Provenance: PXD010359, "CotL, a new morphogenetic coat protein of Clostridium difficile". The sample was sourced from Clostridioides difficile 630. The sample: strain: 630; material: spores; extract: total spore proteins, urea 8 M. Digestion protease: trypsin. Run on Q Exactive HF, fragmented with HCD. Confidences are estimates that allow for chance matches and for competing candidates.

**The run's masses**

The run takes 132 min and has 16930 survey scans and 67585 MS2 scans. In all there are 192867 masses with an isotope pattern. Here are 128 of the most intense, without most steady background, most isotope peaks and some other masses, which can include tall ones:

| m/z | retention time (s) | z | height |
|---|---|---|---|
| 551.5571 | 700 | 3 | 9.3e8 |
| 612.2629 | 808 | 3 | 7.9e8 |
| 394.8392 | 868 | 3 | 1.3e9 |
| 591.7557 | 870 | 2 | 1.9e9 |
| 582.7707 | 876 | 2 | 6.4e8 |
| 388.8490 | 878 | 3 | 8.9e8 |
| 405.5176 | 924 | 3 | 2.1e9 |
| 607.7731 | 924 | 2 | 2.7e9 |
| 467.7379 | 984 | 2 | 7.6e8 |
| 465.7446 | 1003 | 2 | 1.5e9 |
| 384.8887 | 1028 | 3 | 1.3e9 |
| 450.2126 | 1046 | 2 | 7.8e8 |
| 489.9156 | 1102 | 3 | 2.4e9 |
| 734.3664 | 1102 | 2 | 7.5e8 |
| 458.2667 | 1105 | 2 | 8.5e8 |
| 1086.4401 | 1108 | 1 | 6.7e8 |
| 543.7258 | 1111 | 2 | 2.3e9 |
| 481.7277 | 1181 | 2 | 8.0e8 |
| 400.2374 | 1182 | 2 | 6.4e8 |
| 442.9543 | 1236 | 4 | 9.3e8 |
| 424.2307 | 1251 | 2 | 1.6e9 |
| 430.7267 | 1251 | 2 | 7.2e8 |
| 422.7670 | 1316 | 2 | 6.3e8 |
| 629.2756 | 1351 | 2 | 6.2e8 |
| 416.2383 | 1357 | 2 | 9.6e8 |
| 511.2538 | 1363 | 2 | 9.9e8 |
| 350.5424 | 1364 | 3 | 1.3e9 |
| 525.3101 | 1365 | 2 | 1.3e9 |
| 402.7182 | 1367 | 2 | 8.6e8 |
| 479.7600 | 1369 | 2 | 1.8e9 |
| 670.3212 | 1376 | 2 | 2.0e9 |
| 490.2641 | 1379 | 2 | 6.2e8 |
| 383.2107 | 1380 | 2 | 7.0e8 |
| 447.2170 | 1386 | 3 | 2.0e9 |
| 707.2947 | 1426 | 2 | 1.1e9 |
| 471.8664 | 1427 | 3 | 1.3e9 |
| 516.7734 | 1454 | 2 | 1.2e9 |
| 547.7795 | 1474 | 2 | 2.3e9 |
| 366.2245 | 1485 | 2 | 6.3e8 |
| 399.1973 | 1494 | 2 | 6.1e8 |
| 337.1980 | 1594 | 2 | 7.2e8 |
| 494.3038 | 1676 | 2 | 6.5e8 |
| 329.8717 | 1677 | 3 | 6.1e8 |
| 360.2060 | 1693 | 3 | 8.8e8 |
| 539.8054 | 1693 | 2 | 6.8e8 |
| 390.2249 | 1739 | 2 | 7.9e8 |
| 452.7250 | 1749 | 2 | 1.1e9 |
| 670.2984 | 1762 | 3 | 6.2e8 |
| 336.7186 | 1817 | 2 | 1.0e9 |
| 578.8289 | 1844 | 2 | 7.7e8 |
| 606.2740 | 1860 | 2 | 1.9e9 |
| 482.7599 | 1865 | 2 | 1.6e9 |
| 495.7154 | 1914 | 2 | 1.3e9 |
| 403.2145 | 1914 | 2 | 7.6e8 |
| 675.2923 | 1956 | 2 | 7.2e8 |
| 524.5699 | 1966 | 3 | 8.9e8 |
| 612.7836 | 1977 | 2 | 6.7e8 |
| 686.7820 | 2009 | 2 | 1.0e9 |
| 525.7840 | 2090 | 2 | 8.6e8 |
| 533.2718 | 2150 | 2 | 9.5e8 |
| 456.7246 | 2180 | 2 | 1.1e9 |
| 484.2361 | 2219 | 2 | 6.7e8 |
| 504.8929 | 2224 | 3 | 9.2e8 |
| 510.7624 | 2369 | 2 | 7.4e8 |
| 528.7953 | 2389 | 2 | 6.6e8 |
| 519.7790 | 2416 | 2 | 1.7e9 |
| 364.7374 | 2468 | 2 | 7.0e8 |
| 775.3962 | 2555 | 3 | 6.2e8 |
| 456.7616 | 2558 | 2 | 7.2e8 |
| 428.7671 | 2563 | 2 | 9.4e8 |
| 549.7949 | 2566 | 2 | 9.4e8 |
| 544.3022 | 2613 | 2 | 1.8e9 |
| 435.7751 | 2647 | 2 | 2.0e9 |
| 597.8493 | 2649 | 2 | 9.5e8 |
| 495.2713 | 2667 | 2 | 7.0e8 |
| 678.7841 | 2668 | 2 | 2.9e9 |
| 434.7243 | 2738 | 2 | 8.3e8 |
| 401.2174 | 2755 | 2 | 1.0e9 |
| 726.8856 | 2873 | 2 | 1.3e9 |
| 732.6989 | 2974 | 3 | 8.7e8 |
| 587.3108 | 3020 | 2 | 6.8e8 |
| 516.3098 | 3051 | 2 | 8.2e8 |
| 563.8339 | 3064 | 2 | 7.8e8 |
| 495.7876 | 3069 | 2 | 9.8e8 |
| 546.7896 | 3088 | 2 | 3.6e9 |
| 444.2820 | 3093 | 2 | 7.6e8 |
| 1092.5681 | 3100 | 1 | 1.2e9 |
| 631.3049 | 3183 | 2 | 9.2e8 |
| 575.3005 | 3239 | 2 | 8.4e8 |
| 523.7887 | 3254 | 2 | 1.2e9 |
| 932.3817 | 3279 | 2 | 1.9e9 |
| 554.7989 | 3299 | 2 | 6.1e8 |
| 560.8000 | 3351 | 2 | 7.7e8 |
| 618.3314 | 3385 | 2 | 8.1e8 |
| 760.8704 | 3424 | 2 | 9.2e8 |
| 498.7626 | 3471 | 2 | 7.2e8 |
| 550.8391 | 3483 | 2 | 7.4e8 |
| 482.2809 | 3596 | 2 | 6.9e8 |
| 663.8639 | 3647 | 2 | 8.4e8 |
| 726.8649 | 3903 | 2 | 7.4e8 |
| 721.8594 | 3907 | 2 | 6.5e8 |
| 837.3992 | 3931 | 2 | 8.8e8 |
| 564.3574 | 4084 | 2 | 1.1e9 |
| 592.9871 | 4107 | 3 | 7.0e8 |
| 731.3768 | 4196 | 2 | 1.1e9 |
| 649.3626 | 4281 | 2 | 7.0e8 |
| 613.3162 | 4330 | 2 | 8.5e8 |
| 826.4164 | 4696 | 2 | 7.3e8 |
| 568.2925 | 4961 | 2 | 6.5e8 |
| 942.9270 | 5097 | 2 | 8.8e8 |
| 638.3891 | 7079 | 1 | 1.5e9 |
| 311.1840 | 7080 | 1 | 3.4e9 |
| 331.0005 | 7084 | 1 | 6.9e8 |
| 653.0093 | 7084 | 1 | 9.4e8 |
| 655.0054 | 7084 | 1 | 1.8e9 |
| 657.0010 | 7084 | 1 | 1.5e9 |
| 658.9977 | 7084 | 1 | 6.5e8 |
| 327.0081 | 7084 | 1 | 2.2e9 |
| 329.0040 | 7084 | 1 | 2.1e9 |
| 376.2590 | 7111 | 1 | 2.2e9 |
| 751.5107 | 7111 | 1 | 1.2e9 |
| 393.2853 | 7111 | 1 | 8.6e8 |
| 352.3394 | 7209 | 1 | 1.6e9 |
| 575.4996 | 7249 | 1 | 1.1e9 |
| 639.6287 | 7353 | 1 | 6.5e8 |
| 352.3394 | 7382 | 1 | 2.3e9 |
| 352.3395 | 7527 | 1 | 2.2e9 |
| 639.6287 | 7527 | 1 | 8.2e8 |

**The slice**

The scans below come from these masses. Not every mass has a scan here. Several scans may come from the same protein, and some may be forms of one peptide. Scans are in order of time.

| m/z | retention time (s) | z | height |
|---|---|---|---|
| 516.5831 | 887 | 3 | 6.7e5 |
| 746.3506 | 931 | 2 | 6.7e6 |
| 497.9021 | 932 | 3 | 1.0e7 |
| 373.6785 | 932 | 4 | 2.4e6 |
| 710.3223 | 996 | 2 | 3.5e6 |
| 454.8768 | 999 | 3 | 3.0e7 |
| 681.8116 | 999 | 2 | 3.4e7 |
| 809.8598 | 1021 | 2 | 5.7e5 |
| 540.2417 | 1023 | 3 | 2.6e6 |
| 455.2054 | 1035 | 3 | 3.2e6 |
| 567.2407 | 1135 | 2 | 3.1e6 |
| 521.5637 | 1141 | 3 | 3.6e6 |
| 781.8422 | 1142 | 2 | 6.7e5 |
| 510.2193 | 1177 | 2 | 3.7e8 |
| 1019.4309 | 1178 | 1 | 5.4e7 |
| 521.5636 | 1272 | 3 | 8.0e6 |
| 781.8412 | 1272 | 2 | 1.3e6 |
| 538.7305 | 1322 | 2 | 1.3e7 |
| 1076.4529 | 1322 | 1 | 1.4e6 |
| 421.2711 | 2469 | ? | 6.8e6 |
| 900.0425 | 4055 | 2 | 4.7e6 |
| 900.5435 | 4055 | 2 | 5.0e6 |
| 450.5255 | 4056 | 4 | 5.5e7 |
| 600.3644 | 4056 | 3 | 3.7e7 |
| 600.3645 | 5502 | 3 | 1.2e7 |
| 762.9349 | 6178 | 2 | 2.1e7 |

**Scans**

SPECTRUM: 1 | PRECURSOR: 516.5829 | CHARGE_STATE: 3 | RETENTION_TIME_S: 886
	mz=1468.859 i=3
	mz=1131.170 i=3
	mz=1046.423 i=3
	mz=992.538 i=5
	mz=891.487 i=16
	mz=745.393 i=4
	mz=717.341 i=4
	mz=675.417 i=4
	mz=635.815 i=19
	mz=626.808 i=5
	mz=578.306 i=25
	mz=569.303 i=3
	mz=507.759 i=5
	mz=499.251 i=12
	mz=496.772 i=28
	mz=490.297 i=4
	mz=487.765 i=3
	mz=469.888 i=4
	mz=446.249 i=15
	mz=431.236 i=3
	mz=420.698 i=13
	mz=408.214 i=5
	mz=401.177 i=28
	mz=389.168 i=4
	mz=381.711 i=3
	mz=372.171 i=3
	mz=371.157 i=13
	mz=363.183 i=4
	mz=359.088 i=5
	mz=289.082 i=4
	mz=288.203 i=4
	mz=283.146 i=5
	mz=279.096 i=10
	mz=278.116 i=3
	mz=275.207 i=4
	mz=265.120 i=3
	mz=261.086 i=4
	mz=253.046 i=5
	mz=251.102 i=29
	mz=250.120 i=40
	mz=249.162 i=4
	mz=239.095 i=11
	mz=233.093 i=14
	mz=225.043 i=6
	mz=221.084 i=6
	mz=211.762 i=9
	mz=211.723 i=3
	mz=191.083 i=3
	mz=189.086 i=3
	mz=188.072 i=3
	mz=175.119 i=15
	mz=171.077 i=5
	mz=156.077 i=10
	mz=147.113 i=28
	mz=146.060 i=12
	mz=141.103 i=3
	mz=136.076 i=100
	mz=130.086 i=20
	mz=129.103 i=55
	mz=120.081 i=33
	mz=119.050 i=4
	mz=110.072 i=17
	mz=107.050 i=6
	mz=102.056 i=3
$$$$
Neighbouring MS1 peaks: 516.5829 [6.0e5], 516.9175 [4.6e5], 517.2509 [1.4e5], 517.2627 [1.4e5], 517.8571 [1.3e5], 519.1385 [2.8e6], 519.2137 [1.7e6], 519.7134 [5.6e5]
Proposed peptide: NYDYTSEK(cam)NTKK (75%)
Protein: Peroxiredoxin (cotE, Q18BV5), if the peptide is right
Peak annotations: 102.056 immonium E, 129.103 y1-18, 130.086 y1-17, 136.076 immonium Y, 147.113 y1, 171.077 int. TS-18, 189.086 int. TS, 250.120 a2, 251.102 int. YD-28, 261.086 b2-17, 265.120 int. YT, 275.207 y2, 278.116 b2, 279.096 int. YD, 446.249 y7^2, 487.765 y8-18^2, 490.297 y4, 496.772 y8^2, 569.303 y9-18^2, 578.306 y9^2, 626.808 y10-18^2, 635.815 y10^2, 675.417 y5, 717.341 y11^2, 891.487 y7, 992.538 y8

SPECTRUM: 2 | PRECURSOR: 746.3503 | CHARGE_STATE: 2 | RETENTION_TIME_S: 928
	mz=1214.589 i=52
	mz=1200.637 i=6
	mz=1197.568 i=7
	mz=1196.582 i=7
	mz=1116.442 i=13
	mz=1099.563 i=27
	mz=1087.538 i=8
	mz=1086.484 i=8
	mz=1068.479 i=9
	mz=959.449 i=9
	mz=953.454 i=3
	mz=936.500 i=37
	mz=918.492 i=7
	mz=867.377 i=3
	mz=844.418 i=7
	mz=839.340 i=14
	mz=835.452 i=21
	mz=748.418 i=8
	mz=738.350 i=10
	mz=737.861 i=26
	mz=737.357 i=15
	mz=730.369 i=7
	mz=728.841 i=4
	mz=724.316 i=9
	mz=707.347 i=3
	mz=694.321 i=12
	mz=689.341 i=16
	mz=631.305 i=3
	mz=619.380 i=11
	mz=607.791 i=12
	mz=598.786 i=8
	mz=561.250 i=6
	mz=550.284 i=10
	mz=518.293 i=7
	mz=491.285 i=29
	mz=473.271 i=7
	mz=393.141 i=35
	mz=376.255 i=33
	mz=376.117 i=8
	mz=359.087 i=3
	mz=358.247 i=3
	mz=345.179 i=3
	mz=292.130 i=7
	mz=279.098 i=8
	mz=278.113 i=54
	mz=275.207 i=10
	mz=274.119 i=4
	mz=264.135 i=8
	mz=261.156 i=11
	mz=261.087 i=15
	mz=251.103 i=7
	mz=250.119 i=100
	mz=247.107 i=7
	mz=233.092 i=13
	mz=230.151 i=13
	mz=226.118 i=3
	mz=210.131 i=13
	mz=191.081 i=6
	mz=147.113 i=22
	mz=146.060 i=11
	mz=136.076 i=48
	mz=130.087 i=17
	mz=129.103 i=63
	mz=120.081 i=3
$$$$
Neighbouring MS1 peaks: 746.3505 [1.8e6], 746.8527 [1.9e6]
Proposed peptide: NYDYTSEKN(deam)TKK (99%)
Protein: Peroxiredoxin (cotE, Q18BV5)
Peak annotations: 129.103 y1-18, 130.087 y1-17, 136.076 immonium Y, 147.113 y1, 230.151 int. TK, 250.119 a2, 251.103 int. YD-28, 261.087 b2-17, 275.207 y2, 278.113 b2, 279.098 int. YD, 345.179 int. SEK, 358.247 y3-18, 376.117 b3-17, 376.255 y3, 393.141 b3, 473.271 y4-18, 491.285 y4, 550.284 y9^2, 619.380 y5, 748.418 y6, 835.452 y7, 918.492 y8-18, 936.500 y8, 1099.563 y9, 1116.442 b9, 1196.582 y10-18, 1197.568 y10-17, 1214.589 y10

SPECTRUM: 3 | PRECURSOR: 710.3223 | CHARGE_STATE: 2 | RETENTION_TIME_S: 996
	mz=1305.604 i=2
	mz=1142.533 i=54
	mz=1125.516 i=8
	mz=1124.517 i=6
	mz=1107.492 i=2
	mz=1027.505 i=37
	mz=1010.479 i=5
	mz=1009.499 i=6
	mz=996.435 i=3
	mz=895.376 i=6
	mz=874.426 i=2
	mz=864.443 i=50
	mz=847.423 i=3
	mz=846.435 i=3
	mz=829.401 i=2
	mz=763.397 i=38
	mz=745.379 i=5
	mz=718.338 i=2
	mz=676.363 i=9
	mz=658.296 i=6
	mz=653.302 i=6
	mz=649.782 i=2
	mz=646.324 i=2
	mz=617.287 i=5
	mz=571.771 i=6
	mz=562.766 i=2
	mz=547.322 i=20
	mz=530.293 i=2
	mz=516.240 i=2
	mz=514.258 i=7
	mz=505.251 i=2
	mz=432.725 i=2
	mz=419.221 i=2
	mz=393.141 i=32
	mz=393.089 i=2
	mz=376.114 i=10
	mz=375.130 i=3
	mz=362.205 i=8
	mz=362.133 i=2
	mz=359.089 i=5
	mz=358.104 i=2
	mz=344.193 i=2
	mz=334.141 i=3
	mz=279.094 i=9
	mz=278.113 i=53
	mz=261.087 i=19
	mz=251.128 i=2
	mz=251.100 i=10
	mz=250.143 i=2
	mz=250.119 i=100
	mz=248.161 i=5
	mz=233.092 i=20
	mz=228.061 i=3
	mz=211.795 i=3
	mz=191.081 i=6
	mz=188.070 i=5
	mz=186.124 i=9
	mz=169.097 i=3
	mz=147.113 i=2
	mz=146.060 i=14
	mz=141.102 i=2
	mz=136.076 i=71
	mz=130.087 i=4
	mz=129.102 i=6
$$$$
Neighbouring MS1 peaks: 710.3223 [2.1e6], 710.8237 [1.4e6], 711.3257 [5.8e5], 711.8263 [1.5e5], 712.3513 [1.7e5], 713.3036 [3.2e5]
Against scan 2, the neutral mass is about 72.06 Da lighter. Recurring here: scan 2's b2, b3 and y1. Moved by the same mass: that scan's y5 to 547.322 (y4 here), y6 to 676.363 (y5 here), y7 to 763.397 (y6 here), y8 to 864.443 (y7 here), y9 to 1027.505 (y8 here).
Proposed peptide: NYDYTSEK(cam)NTK (75%)
Protein: Peroxiredoxin (cotE, Q18BV5), if the peptide is right
Peak annotations: 129.102 y1-18, 130.087 y1-17, 136.076 immonium Y, 147.113 y1, 248.161 y2, 250.119 a2, 261.087 b2-17, 278.113 b2, 344.193 y3-18, 362.205 y3, 375.130 b3-18, 376.114 b3-17, 393.141 b3, 432.725 y7^2, 505.251 y8-18^2, 514.258 y8^2, 516.240 int. SEK(cam)N, 530.293 y4-17, 547.322 y4, 562.766 y9-18^2, 571.771 y9^2, 653.302 y10^2, 676.363 y5, 745.379 y6-18, 763.397 y6, 846.435 y7-18, 847.423 y7-17, 864.443 y7, 1009.499 y8-18, 1010.479 y8-17, 1027.505 y8, 1124.517 y9-18, 1125.516 y9-17, 1142.533 y9, 1305.604 y10

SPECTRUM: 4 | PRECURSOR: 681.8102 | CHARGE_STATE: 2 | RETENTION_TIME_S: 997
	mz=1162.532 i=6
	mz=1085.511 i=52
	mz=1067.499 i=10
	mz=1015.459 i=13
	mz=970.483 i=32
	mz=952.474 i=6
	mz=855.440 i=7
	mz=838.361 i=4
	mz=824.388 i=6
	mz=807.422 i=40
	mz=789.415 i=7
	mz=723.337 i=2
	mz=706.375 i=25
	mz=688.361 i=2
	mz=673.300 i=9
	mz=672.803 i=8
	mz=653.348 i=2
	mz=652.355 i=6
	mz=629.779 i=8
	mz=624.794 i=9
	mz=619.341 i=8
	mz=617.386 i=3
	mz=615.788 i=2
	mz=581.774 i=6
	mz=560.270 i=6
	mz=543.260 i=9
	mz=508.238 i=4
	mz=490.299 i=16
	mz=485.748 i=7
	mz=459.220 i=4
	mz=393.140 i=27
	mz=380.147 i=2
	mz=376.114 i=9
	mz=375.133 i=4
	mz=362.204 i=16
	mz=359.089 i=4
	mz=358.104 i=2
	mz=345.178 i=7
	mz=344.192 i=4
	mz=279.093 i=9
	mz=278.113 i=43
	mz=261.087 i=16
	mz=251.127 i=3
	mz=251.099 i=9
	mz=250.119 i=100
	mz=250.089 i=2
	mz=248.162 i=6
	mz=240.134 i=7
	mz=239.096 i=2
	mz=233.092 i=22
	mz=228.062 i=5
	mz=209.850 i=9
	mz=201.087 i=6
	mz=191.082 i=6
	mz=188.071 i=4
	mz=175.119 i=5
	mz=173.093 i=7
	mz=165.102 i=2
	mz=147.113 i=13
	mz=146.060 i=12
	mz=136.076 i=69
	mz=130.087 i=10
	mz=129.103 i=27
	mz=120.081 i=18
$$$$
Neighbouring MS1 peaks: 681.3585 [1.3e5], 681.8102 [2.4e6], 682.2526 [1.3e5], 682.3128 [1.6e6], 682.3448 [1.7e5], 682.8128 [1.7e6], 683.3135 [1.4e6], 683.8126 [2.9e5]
Relative to scan 2, this peptide measures about 129.08 Da lighter. The peaks in common include that scan's b2, b3 and y1. Moved by the same mass: scan 2's y4 to 362.204 (y3 here), y5 to 490.299 (y4 here), y6 to 619.341 (y5 here), y7 to 706.375 (y6 here), y8 to 807.422 (y7 here).
Proposed peptide: NYDYTSEKNTK (99%)
Protein: Peroxiredoxin (cotE, Q18BV5)
Peak annotations: 129.103 y1-18, 130.087 y1-17, 136.076 immonium Y, 147.113 y1, 248.162 y2, 250.119 a2, 261.087 b2-17, 278.113 b2, 344.192 y3-18, 345.178 y3-17, 362.204 y3, 375.133 b3-18, 376.114 b3-17, 380.147 int. DYT, 393.140 b3, 459.220 int. SEKN, 485.748 y8^2, 490.299 y4, 543.260 y9^2, 615.788 y10-18^2, 619.341 y5, 624.794 y10^2, 672.803 precursor-18^2, 673.300 precursor-17^2, 688.361 y6-18, 706.375 y6, 789.415 y7-18, 807.422 y7, 952.474 y8-18, 970.483 y8, 1067.499 y9-18, 1085.511 y9

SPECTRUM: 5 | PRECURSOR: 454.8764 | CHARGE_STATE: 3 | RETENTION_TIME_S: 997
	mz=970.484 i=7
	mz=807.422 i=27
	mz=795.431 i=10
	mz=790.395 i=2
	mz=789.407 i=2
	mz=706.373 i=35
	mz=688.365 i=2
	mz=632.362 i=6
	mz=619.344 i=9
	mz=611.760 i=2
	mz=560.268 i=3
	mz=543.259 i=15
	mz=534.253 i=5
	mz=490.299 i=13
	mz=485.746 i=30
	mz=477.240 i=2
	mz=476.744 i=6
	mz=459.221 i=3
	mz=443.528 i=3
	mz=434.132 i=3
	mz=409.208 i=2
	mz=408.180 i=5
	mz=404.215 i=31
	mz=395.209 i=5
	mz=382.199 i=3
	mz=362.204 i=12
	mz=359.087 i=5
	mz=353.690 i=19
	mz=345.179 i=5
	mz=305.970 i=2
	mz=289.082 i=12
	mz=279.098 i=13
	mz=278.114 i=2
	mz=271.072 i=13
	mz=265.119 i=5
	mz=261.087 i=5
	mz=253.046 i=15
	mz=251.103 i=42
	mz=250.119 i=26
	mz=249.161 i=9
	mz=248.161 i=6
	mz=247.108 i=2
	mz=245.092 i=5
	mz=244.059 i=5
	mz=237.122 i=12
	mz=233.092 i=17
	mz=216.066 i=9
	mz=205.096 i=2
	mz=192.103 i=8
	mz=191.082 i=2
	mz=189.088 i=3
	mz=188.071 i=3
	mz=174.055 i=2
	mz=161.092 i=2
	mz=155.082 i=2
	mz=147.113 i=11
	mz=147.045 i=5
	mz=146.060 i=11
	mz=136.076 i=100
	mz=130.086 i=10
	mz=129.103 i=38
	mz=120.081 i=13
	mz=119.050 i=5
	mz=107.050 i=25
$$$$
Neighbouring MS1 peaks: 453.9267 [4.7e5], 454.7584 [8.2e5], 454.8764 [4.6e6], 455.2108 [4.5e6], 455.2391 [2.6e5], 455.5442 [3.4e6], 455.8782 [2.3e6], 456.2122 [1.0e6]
The same neutral mass as scan 4, in a different charge state and at about the same time. The peaks in common include scan 4's y3, y4, y5, y6, y7, y8, y8^2 and y9^2.
Proposed peptide: NYDYTSEKNTK (99%)
Protein: Peroxiredoxin (cotE, Q18BV5)
Peak annotations: 129.103 y1-18, 130.086 y1-17, 136.076 immonium Y, 147.113 y1, 161.092 int. TS-28, 189.088 int. TS, 237.122 int. YT-28, 247.108 int. YT-18, 248.161 y2, 250.119 a2, 251.103 int. YD-28, 261.087 b2-17, 265.119 int. YT, 278.114 b2, 279.098 int. YD, 345.179 y3-17, 353.690 y6^2, 362.204 y3, 395.209 y7-18^2, 404.215 y7^2, 459.221 int. SEKN, 476.744 y8-18^2, 485.746 y8^2, 490.299 y4, 534.253 y9-18^2, 543.259 y9^2, 619.344 y5, 688.365 y6-18, 706.373 y6, 789.407 y7-18, 790.395 y7-17, 807.422 y7, 970.484 y8

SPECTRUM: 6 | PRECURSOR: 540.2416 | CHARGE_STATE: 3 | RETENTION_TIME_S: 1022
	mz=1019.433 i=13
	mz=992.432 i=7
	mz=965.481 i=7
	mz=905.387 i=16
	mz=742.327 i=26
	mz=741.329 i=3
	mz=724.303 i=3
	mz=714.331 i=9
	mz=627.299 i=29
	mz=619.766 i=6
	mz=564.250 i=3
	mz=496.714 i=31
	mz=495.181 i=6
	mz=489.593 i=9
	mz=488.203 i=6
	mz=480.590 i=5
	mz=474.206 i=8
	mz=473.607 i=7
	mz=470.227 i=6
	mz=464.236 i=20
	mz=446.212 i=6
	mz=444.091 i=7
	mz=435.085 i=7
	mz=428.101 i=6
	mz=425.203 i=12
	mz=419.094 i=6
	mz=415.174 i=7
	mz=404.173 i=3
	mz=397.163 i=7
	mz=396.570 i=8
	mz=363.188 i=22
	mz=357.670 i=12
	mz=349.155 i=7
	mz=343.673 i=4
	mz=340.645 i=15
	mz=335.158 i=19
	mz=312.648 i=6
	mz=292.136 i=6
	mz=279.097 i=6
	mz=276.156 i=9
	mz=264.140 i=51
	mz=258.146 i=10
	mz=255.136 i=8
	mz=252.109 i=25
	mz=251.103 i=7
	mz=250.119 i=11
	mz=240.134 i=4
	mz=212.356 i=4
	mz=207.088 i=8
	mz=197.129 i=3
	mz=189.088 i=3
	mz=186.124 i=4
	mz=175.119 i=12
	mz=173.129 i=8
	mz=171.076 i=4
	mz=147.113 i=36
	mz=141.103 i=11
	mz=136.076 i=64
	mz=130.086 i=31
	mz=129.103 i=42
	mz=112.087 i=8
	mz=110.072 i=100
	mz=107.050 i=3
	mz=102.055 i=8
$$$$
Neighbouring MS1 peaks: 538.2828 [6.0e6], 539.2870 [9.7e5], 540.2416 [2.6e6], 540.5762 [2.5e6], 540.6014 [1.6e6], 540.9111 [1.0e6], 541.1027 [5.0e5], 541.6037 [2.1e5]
Proposed peptide: HNYK(cam)NYDYTSEK (90%)
Protein: Peroxiredoxin (cotE, Q18BV5)
Peak annotations: 102.055 immonium E, 110.072 immonium H, 129.103 y1-18, 130.086 y1-17, 136.076 immonium Y, 147.113 y1, 171.076 int. TS-18, 189.088 int. TS, 251.103 int. YD-28, 252.109 b2, 258.146 y2-18, 276.156 y2, 279.097 int. YD, 292.136 b4-17^2, 349.155 b5-17^2, 357.670 b5^2, 363.188 y3, 397.163 b3-18, 415.174 b3, 464.236 y4, 488.203 b7-17^2, 496.714 b7^2, 619.766 b9-18^2, 627.299 y5, 714.331 b5, 741.329 y11^2, 742.327 y6, 905.387 y7, 992.432 b7, 1019.433 y8

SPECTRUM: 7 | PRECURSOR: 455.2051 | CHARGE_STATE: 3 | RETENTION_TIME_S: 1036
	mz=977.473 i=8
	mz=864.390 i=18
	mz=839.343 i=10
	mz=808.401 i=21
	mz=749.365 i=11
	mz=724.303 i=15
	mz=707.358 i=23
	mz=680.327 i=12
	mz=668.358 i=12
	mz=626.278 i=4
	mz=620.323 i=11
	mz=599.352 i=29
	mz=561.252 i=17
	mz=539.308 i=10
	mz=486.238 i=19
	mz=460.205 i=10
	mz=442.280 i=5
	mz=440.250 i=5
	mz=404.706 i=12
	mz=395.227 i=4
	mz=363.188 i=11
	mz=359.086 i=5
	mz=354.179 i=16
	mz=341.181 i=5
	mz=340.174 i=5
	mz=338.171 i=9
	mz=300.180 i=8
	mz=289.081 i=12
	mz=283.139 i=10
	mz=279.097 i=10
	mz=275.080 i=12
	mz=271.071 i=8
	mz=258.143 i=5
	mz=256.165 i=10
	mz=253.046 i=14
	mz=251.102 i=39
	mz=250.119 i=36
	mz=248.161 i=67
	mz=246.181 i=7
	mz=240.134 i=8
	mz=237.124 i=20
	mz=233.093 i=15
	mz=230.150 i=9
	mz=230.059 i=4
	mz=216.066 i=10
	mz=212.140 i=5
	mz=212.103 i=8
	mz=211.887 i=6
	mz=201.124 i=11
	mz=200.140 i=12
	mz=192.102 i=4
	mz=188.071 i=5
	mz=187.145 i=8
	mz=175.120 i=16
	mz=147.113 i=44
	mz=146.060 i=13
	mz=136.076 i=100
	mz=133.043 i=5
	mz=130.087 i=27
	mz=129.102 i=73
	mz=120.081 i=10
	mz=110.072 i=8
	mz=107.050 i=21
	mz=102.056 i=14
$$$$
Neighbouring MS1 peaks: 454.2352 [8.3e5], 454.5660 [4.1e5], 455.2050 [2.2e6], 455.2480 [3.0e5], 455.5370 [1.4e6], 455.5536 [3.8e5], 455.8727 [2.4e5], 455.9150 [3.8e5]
Against scan 5, this peptide measures about 0.99 Da heavier. Shared peaks include scan 5's y1 and y2. Moved by the same mass, divided by the ion's charge: scan 5's y3 to 363.188, y5 to 620.323, y6 to 707.358, y6^2 to 354.179, y7 to 808.401.
Proposed peptide: NYDYTSEKN(deam)TK (99%)
Protein: Peroxiredoxin (cotE, Q18BV5)
Peak annotations: 102.056 immonium E, 129.102 y1-18, 130.087 y1-17, 136.076 immonium Y, 147.113 y1, 230.150 y2-18, 248.161 y2, 250.119 a2, 354.179 y6^2, 363.188 y3, 404.706 y7^2, 460.205 int. SEKN(deam), 486.238 y8^2, 620.323 y5, 707.358 y6, 808.401 y7

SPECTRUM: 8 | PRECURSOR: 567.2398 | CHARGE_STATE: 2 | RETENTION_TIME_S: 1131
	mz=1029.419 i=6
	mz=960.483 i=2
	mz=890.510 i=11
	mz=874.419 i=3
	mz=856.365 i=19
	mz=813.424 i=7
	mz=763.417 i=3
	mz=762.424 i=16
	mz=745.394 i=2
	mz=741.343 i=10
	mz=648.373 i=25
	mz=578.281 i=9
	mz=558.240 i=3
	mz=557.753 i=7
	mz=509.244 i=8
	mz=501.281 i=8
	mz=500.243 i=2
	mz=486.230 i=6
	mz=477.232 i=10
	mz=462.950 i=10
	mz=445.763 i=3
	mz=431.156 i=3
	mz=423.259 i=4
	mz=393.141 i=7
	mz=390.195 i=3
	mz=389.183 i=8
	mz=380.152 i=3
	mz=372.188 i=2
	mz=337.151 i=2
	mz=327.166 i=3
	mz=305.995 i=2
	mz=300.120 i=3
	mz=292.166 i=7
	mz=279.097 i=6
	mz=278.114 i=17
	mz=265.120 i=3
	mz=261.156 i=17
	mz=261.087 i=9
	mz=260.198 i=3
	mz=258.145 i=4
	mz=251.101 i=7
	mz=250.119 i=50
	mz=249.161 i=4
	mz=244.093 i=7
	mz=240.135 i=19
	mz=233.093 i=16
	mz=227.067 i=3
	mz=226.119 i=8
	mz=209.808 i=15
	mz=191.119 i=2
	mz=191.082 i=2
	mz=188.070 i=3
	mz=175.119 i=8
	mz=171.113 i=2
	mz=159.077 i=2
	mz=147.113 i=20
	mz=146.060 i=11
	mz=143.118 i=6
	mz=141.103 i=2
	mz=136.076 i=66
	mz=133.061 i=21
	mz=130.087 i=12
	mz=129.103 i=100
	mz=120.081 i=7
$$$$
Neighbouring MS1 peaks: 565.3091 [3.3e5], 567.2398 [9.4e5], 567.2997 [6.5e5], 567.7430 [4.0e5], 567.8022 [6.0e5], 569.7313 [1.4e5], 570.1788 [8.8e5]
Against scan 4, the neutral mass is about 229.14 Da lighter. The peaks in common include scan 4's b2 and b3. Moved by the same mass: that scan's y3 to 133.061 (y1 here), y4 to 261.156 (y2 here), y5 to 390.195 (y3 here), y6 to 477.232 (y4 here), y7 to 578.281 (y5 here).
Proposed peptide: NYDYTSEKN (99%)
Protein: Peroxiredoxin (cotE, Q18BV5)
Peak annotations: 133.061 y1, 136.076 immonium Y, 250.119 a2, 261.087 b2-17, 261.156 y2, 278.114 b2, 372.188 y3-18, 390.195 y3, 393.141 b3, 477.232 y4, 558.240 precursor-18^2, 578.281 y5, 741.343 y6, 856.365 y7

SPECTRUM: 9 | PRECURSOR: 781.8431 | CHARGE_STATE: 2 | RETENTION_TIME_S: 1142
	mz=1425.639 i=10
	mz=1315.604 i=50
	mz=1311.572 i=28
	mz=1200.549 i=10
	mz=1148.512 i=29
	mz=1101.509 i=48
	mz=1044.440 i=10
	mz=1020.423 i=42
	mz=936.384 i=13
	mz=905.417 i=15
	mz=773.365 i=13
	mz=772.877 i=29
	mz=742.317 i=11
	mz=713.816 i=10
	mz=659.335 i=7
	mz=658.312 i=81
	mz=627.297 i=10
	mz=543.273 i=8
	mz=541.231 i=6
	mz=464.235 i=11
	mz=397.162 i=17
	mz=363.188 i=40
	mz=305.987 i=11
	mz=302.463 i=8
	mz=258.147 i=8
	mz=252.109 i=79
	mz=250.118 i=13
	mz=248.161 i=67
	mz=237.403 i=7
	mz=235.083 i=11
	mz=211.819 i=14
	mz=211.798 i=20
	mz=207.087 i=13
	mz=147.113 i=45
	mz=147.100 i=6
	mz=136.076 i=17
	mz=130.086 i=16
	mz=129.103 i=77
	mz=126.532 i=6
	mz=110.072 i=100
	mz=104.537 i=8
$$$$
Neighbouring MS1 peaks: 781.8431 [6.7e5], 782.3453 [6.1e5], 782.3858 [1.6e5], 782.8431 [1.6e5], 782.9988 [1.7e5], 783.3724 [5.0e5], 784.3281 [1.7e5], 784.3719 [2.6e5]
Compared with scan 6, this peptide measures about 56.03 Da lighter. Recurring here: that scan's b2, y1, y3, y4, y5 and y6. Shifted by that mass: that scan's b7 to 936.384.
Proposed peptide: HNYKN(deam)YDYTSEK (90%)
Protein: Peroxiredoxin (cotE, Q18BV5)
Peak annotations: 110.072 immonium H, 129.103 y1-18, 130.086 y1-17, 136.076 immonium Y, 147.113 y1, 235.083 b2-17, 252.109 b2, 258.147 y2-18, 363.188 y3, 397.162 b3-18, 464.235 y4, 543.273 b4, 627.297 y5, 742.317 y6, 936.384 b7, 1020.423 y8, 1148.512 y9, 1311.572 y10

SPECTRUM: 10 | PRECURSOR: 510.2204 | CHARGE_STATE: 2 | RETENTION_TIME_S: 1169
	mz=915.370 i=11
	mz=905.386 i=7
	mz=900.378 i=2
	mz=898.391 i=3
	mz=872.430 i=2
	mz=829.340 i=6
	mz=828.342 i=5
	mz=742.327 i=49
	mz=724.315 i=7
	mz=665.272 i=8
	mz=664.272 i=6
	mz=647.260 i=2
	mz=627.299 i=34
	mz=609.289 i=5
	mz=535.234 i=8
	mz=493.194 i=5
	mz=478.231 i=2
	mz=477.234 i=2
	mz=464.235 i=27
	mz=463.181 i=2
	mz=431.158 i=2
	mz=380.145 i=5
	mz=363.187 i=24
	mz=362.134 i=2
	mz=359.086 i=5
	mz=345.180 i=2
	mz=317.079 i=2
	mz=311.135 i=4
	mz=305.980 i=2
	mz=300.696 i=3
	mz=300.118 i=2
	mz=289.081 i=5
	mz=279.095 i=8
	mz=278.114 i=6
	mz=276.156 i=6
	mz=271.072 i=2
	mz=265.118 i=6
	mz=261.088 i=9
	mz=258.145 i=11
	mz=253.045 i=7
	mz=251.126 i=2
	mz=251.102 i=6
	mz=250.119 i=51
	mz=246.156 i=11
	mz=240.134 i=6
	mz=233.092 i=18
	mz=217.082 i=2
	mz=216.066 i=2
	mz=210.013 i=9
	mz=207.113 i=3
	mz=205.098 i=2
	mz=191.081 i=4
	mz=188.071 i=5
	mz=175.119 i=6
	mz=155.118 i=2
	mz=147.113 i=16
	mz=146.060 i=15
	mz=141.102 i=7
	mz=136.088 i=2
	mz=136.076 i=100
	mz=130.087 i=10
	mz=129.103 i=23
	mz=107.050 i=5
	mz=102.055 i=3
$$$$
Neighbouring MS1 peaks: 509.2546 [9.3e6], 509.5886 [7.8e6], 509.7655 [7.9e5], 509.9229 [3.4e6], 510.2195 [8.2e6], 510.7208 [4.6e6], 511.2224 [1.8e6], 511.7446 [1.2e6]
Against scan 8, this peptide measures about 114.04 Da lighter. The peaks in common include scan 8's b2. Shifted by that mass: that scan's y2 to 147.113 (y1 here), y3 to 276.156 (y2 here), y4 to 363.187 (y3 here), y5 to 464.235 (y4 here), y6 to 627.299 (y5 here).
Proposed peptide: NYDYTSEK (99%)
Protein: Peroxiredoxin (cotE, Q18BV5)
Peak annotations: 102.055 immonium E, 129.103 y1-18, 130.087 y1-17, 136.076 immonium Y, 147.113 y1, 217.082 int. SE, 250.119 a2, 258.145 y2-18, 261.088 b2-17, 265.118 int. YT, 276.156 y2, 278.114 b2, 345.180 y3-18, 362.134 int. DYT-18, 363.187 y3, 380.145 int. DYT, 464.235 y4, 609.289 y5-18, 627.299 y5, 724.315 y6-18, 742.327 y6, 905.386 y7

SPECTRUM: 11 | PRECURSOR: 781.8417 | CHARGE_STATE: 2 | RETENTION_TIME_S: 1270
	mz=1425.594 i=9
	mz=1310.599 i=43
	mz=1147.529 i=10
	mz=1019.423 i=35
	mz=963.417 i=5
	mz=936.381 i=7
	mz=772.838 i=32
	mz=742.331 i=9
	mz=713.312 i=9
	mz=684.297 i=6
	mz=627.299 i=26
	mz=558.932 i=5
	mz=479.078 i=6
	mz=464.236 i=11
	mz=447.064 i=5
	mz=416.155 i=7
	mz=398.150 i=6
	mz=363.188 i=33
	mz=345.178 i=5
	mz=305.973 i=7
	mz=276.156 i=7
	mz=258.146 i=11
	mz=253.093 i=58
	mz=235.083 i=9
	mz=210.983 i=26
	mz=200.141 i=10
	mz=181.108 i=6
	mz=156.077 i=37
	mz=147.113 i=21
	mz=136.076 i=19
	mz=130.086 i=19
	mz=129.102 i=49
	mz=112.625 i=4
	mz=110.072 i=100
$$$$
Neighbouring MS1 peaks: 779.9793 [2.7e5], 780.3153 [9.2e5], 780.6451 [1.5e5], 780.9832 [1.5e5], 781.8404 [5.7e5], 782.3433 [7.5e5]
Same precursor as scan 9, but 2 min later. A modification may sit on another residue here, which would move the fragments between the two sites. The peaks in common include that scan's b7, y1, y3, y4, y5 and y6.
Proposed peptide: HN(deam)YKNYDYTSEK (99%)
Protein: Peroxiredoxin (cotE, Q18BV5)
Peak annotations: 110.072 immonium H, 129.102 y1-18, 130.086 y1-17, 136.076 immonium Y, 147.113 y1, 235.083 b2-18, 253.093 b2, 258.146 y2-18, 276.156 y2, 345.178 y3-18, 363.188 y3, 398.150 b3-18, 416.155 b3, 464.236 y4, 627.299 y5, 713.312 y11^2, 742.331 y6, 772.838 precursor-18^2, 936.381 b7, 1147.529 y9, 1310.599 y10

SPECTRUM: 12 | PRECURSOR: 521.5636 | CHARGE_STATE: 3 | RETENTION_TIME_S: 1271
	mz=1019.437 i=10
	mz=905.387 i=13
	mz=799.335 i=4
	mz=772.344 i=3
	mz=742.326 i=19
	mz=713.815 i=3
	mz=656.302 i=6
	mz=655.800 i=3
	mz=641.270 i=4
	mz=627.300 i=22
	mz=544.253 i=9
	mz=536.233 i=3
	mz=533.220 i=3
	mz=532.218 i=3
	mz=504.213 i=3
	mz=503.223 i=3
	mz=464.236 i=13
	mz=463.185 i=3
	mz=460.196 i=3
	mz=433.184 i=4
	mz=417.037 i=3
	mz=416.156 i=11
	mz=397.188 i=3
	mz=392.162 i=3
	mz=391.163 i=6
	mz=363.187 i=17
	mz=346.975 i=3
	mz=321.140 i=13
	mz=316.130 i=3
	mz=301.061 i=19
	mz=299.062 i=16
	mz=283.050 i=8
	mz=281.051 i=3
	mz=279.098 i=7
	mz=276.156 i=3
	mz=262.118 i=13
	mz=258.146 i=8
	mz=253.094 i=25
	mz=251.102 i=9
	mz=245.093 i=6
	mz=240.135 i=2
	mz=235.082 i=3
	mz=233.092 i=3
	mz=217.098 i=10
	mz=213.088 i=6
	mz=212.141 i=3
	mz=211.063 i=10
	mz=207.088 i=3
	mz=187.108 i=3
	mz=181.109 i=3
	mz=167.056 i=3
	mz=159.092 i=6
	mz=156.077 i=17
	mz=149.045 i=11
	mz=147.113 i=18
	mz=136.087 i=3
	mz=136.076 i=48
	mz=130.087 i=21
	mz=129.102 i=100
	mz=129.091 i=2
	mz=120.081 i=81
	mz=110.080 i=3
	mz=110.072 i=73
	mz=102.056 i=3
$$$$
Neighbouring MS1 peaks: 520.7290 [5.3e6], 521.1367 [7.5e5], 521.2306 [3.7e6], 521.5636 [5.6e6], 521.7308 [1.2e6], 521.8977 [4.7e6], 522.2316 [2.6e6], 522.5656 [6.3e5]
Same neutral mass as scan 11, at another charge and at about the same time. Shared peaks include scan 11's b2, b3, y1, y2, y3, y4, y5 and y6.
Proposed peptide: HN(deam)YKNYDYTSEK (98%)
Protein: Peroxiredoxin (cotE, Q18BV5)
Peak annotations: 102.056 immonium E, 110.072 immonium H, 129.102 y1-18, 130.087 y1-17, 136.076 immonium Y, 147.113 y1, 235.082 b2-18, 251.102 int. N(deam)Y-28, 253.094 b2, 258.146 y2-18, 276.156 y2, 279.098 int. N(deam)Y, 321.140 b5-17^2, 363.187 y3, 416.156 b3, 464.236 y4, 544.253 b4, 627.300 y5, 641.270 b5-17, 655.800 y10^2, 742.326 y6, 905.387 y7, 1019.437 y8

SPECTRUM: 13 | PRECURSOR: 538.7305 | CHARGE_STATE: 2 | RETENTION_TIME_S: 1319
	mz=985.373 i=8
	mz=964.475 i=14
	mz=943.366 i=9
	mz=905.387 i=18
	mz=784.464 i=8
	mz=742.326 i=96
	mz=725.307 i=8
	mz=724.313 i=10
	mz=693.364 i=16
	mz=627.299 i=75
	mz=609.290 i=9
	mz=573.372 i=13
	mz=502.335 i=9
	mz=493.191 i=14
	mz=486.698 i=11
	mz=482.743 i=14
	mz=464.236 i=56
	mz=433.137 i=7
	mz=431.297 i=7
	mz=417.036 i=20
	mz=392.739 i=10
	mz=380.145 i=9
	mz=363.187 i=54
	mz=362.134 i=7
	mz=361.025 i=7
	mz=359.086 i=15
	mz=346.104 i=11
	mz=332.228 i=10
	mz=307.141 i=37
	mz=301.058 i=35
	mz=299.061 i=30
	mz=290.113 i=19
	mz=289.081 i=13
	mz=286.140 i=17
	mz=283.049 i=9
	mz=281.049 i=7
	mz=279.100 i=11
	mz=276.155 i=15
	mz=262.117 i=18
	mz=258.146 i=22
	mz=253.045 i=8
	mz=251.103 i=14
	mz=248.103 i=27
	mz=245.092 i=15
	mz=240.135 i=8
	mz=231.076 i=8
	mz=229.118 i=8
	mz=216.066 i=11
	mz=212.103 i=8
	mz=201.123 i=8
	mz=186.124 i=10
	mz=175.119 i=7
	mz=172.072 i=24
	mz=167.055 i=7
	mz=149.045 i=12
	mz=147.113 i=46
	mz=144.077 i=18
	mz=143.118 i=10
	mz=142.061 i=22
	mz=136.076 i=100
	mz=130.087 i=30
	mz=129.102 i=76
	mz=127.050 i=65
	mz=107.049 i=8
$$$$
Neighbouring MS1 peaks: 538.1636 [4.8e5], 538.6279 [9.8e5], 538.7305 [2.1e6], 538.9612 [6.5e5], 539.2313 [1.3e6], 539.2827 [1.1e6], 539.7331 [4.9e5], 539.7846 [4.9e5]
Compared with scan 10, the neutral mass is about 57.02 Da heavier. Recurring here: scan 10's y1, y2, y3, y4, y5, y6 and y7.
Proposed peptide: (cam)-NYDYTSEK (90%)
Protein: Peroxiredoxin (cotE, Q18BV5)
Peak annotations: 129.102 y1-18, 130.087 y1-17, 136.076 immonium Y, 144.077 a1, 147.113 y1, 172.072 b1, 251.103 int. YD-28, 258.146 y2-18, 276.155 y2, 279.100 int. YD, 307.141 a2, 362.134 int. DYT-18, 363.187 y3, 380.145 int. DYT, 433.137 b3-17, 464.236 y4, 609.290 y5-18, 627.299 y5, 724.313 y6-18, 742.326 y6, 905.387 y7

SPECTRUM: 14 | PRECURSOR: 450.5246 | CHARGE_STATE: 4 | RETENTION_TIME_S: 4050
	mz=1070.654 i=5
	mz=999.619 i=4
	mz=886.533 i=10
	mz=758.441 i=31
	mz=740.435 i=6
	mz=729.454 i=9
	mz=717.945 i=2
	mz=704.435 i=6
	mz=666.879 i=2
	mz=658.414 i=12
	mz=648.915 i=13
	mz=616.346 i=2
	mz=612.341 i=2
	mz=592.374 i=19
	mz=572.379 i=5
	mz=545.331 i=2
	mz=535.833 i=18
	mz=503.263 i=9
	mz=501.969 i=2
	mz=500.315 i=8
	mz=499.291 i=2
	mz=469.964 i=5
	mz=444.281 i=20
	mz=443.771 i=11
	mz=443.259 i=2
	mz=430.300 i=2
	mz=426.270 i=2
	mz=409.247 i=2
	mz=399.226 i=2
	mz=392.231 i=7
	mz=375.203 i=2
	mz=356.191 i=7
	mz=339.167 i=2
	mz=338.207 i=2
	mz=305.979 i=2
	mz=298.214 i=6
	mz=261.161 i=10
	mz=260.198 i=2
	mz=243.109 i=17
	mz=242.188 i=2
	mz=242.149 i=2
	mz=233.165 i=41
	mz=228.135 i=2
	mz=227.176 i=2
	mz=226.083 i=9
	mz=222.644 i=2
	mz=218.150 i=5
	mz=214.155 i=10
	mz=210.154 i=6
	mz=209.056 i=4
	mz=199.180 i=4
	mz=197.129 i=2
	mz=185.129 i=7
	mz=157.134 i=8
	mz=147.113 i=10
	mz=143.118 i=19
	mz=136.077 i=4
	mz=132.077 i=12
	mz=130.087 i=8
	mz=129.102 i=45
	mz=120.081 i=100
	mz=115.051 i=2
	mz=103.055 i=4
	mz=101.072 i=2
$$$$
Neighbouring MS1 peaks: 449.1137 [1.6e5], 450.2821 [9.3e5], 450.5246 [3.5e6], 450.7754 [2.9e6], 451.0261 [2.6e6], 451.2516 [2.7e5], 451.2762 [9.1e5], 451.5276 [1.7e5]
Proposed peptide: FLNQLLALKGEKPSLK (99%)
Protein: Peroxiredoxin (cotE, Q18BV5)
Peak annotations: 101.072 immonium Q, 120.081 immonium F, 129.102 y1-18, 130.087 y1-17, 147.113 y1, 157.134 int. LA-28, 185.129 int. LA, 199.180 int. LL-28, 214.155 int. QL-28, 222.644 y4^2, 227.176 int. LL, 228.135 int. LN, 233.165 a2, 242.149 int. QL, 242.188 y2-18, 243.109 int. NQ, 260.198 y2, 261.161 b2, 298.214 int. LLA, 356.191 int. LNQ, 375.203 b3, 426.270 y4-18, 443.259 int. KGEK, 443.771 y8^2, 444.281 y4, 500.315 y9^2, 503.263 b4, 535.833 y10^2, 572.379 y5, 592.374 y11^2, 616.346 b5, 648.915 y12^2, 704.435 y13-17^2, 740.435 y7-18, 758.441 y7, 886.533 y8, 999.619 y9, 1070.654 y10

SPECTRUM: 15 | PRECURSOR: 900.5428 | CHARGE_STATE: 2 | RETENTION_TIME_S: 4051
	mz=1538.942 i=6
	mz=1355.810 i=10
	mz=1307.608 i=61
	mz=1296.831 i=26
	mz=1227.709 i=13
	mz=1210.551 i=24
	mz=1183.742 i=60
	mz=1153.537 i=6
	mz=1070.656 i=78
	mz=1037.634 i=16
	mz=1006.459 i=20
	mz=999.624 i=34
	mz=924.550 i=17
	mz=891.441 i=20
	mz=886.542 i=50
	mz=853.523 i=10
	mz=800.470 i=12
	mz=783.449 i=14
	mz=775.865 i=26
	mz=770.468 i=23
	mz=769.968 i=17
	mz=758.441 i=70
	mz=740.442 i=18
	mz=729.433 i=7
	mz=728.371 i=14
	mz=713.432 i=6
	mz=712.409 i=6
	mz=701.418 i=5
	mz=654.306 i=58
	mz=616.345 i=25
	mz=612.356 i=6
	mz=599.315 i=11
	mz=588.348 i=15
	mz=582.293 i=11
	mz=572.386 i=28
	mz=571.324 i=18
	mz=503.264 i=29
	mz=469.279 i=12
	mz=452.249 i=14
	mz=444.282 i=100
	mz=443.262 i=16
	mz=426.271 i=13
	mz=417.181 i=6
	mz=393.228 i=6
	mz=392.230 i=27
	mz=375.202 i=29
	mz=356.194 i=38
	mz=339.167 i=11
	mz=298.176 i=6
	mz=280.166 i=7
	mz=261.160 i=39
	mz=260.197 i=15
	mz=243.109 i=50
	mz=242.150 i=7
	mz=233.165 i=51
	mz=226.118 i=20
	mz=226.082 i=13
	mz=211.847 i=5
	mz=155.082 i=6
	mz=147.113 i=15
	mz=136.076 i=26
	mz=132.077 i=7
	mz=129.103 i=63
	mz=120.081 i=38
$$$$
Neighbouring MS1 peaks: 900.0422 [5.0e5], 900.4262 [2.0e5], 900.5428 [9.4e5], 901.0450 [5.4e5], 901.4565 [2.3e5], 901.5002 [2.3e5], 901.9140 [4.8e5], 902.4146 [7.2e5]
Proposed peptide: FLNQLLALKGEKPSLK as its M+1 isotope (99%)
Protein: Peroxiredoxin (cotE, Q18BV5)
Peak annotations: 120.081 immonium F, 129.103 y1-18, 147.113 y1, 233.165 a2, 242.150 int. QL, 243.109 int. NQ, 260.197 y2, 261.160 b2, 280.166 int. PSL-18, 298.176 int. PSL, 356.194 int. LNQ, 375.202 b3, 426.271 y4-18, 443.262 int. KGEK, 444.282 y4, 469.279 int. LNQL, 503.264 b4, 572.386 y5, 588.348 a5, 599.315 b5-17, 616.345 b5, 701.418 y6, 712.409 b6-17, 729.433 b6, 740.442 y7-18, 758.441 y7, 769.968 y14^2, 770.468 y14^2 isotope, 783.449 b7-17, 800.470 b7, 886.542 y8, 999.624 y9, 1070.656 y10, 1183.742 y11, 1227.709 b11, 1296.831 y12, 1355.810 b12, 1538.942 y14

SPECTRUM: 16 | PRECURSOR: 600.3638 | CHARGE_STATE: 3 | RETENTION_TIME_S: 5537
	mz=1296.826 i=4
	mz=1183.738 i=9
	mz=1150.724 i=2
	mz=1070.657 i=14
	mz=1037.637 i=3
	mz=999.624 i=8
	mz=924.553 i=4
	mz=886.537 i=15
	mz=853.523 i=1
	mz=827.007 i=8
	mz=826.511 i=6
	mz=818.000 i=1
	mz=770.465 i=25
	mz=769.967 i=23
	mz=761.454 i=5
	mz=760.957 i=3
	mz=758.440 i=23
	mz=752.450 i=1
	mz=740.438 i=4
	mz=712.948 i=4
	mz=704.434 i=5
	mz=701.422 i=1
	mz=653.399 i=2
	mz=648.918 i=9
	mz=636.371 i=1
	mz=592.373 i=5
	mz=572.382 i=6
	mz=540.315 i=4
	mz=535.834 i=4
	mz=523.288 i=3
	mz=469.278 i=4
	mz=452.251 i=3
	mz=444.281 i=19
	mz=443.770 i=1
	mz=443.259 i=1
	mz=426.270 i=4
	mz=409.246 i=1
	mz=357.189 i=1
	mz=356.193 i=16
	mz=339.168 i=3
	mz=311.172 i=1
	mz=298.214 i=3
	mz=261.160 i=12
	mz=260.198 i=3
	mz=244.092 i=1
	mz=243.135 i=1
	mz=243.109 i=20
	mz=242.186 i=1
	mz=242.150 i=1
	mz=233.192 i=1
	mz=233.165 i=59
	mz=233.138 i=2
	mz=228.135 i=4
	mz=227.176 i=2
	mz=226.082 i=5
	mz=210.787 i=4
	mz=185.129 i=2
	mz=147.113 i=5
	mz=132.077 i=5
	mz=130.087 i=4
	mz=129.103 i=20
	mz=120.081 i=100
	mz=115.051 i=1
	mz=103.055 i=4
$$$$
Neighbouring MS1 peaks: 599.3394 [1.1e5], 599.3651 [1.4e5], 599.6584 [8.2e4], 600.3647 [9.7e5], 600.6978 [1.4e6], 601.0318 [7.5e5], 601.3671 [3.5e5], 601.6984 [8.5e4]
Same neutral mass as scan 14, at another charge, but 25 min later. The peaks in common include that scan's y7, y8, y8^2, y9, y10, y10^2, y11^2 and y12^2.
Proposed peptide: FLNQLLALKGEKPSLK (99%)
Protein: Peroxiredoxin (cotE, Q18BV5)
Peak annotations: 120.081 immonium F, 129.103 y1-18, 130.087 y1-17, 147.113 y1, 185.129 int. LA, 227.176 int. LL, 228.135 int. LN, 233.165 a2, 242.150 int. QL, 242.186 y2-18, 243.109 int. NQ, 260.198 y2, 261.160 b2, 298.214 int. LLA, 356.193 int. LNQ, 357.189 b3-18, 426.270 y4-18, 443.259 int. KGEK, 443.770 y8^2, 444.281 y4, 469.278 int. LNQL, 535.834 y10^2, 572.382 y5, 592.373 y11^2, 648.918 y12^2, 701.422 y6, 704.434 y13-17^2, 712.948 y13^2, 740.438 y7-18, 758.440 y7, 760.957 y14-18^2, 761.454 b14-18^2, 769.967 y14^2, 770.465 y14^2 isotope, 826.511 y15^2, 827.007 y15^2 isotope, 886.537 y8, 999.624 y9, 1070.657 y10, 1183.738 y11, 1296.826 y12

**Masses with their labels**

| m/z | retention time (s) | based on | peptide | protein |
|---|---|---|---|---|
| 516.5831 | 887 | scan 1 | NYDYTSEK(cam)NTKK (uncertain) | cotE, if the peptide is right |
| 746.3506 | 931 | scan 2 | NYDYTSEKN(deam)TKK | cotE |
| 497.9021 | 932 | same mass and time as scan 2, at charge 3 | NYDYTSEKN(deam)TKK | cotE |
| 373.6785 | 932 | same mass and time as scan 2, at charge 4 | NYDYTSEKN(deam)TKK | cotE |
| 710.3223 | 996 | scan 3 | NYDYTSEK(cam)NTK (uncertain) | cotE, if the peptide is right |
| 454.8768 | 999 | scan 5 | NYDYTSEKNTK | cotE |
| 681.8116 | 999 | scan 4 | NYDYTSEKNTK | cotE |
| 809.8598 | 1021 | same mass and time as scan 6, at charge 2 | HNYK(cam)NYDYTSEK | cotE |
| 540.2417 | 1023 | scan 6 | HNYK(cam)NYDYTSEK | cotE |
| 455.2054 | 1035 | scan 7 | NYDYTSEKN(deam)TK | cotE |
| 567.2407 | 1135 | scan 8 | NYDYTSEKN | cotE |
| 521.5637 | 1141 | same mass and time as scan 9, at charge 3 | HNYKN(deam)YDYTSEK | cotE |
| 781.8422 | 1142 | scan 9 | HNYKN(deam)YDYTSEK | cotE |
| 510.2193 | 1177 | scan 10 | NYDYTSEK | cotE |
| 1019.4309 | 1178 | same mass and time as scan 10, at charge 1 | NYDYTSEK | cotE |
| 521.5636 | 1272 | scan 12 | HN(deam)YKNYDYTSEK | cotE |
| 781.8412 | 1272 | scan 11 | HN(deam)YKNYDYTSEK | cotE |
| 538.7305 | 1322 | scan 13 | (cam)-NYDYTSEK | cotE |
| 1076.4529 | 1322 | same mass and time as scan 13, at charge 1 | (cam)-NYDYTSEK | cotE |
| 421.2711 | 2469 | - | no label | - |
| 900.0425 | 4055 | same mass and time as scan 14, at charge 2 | FLNQLLALKGEKPSLK | cotE |
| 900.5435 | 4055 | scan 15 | FLNQLLALKGEKPSLK as its M+1 isotope | cotE |
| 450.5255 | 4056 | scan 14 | FLNQLLALKGEKPSLK | cotE |
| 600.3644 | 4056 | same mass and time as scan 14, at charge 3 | FLNQLLALKGEKPSLK | cotE |
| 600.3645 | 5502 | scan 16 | FLNQLLALKGEKPSLK | cotE |
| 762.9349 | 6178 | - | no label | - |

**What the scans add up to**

- Scans 2, 4, 5, 6, 7, 8, 9, 10, 11, 12, 13, 14, 15 and 16: 6 peptides of Peroxiredoxin (cotE, Q18BV5). These scans cover residues 331-346 and 422-437 of its 712 residues. Scans 1 and 3 may belong here too.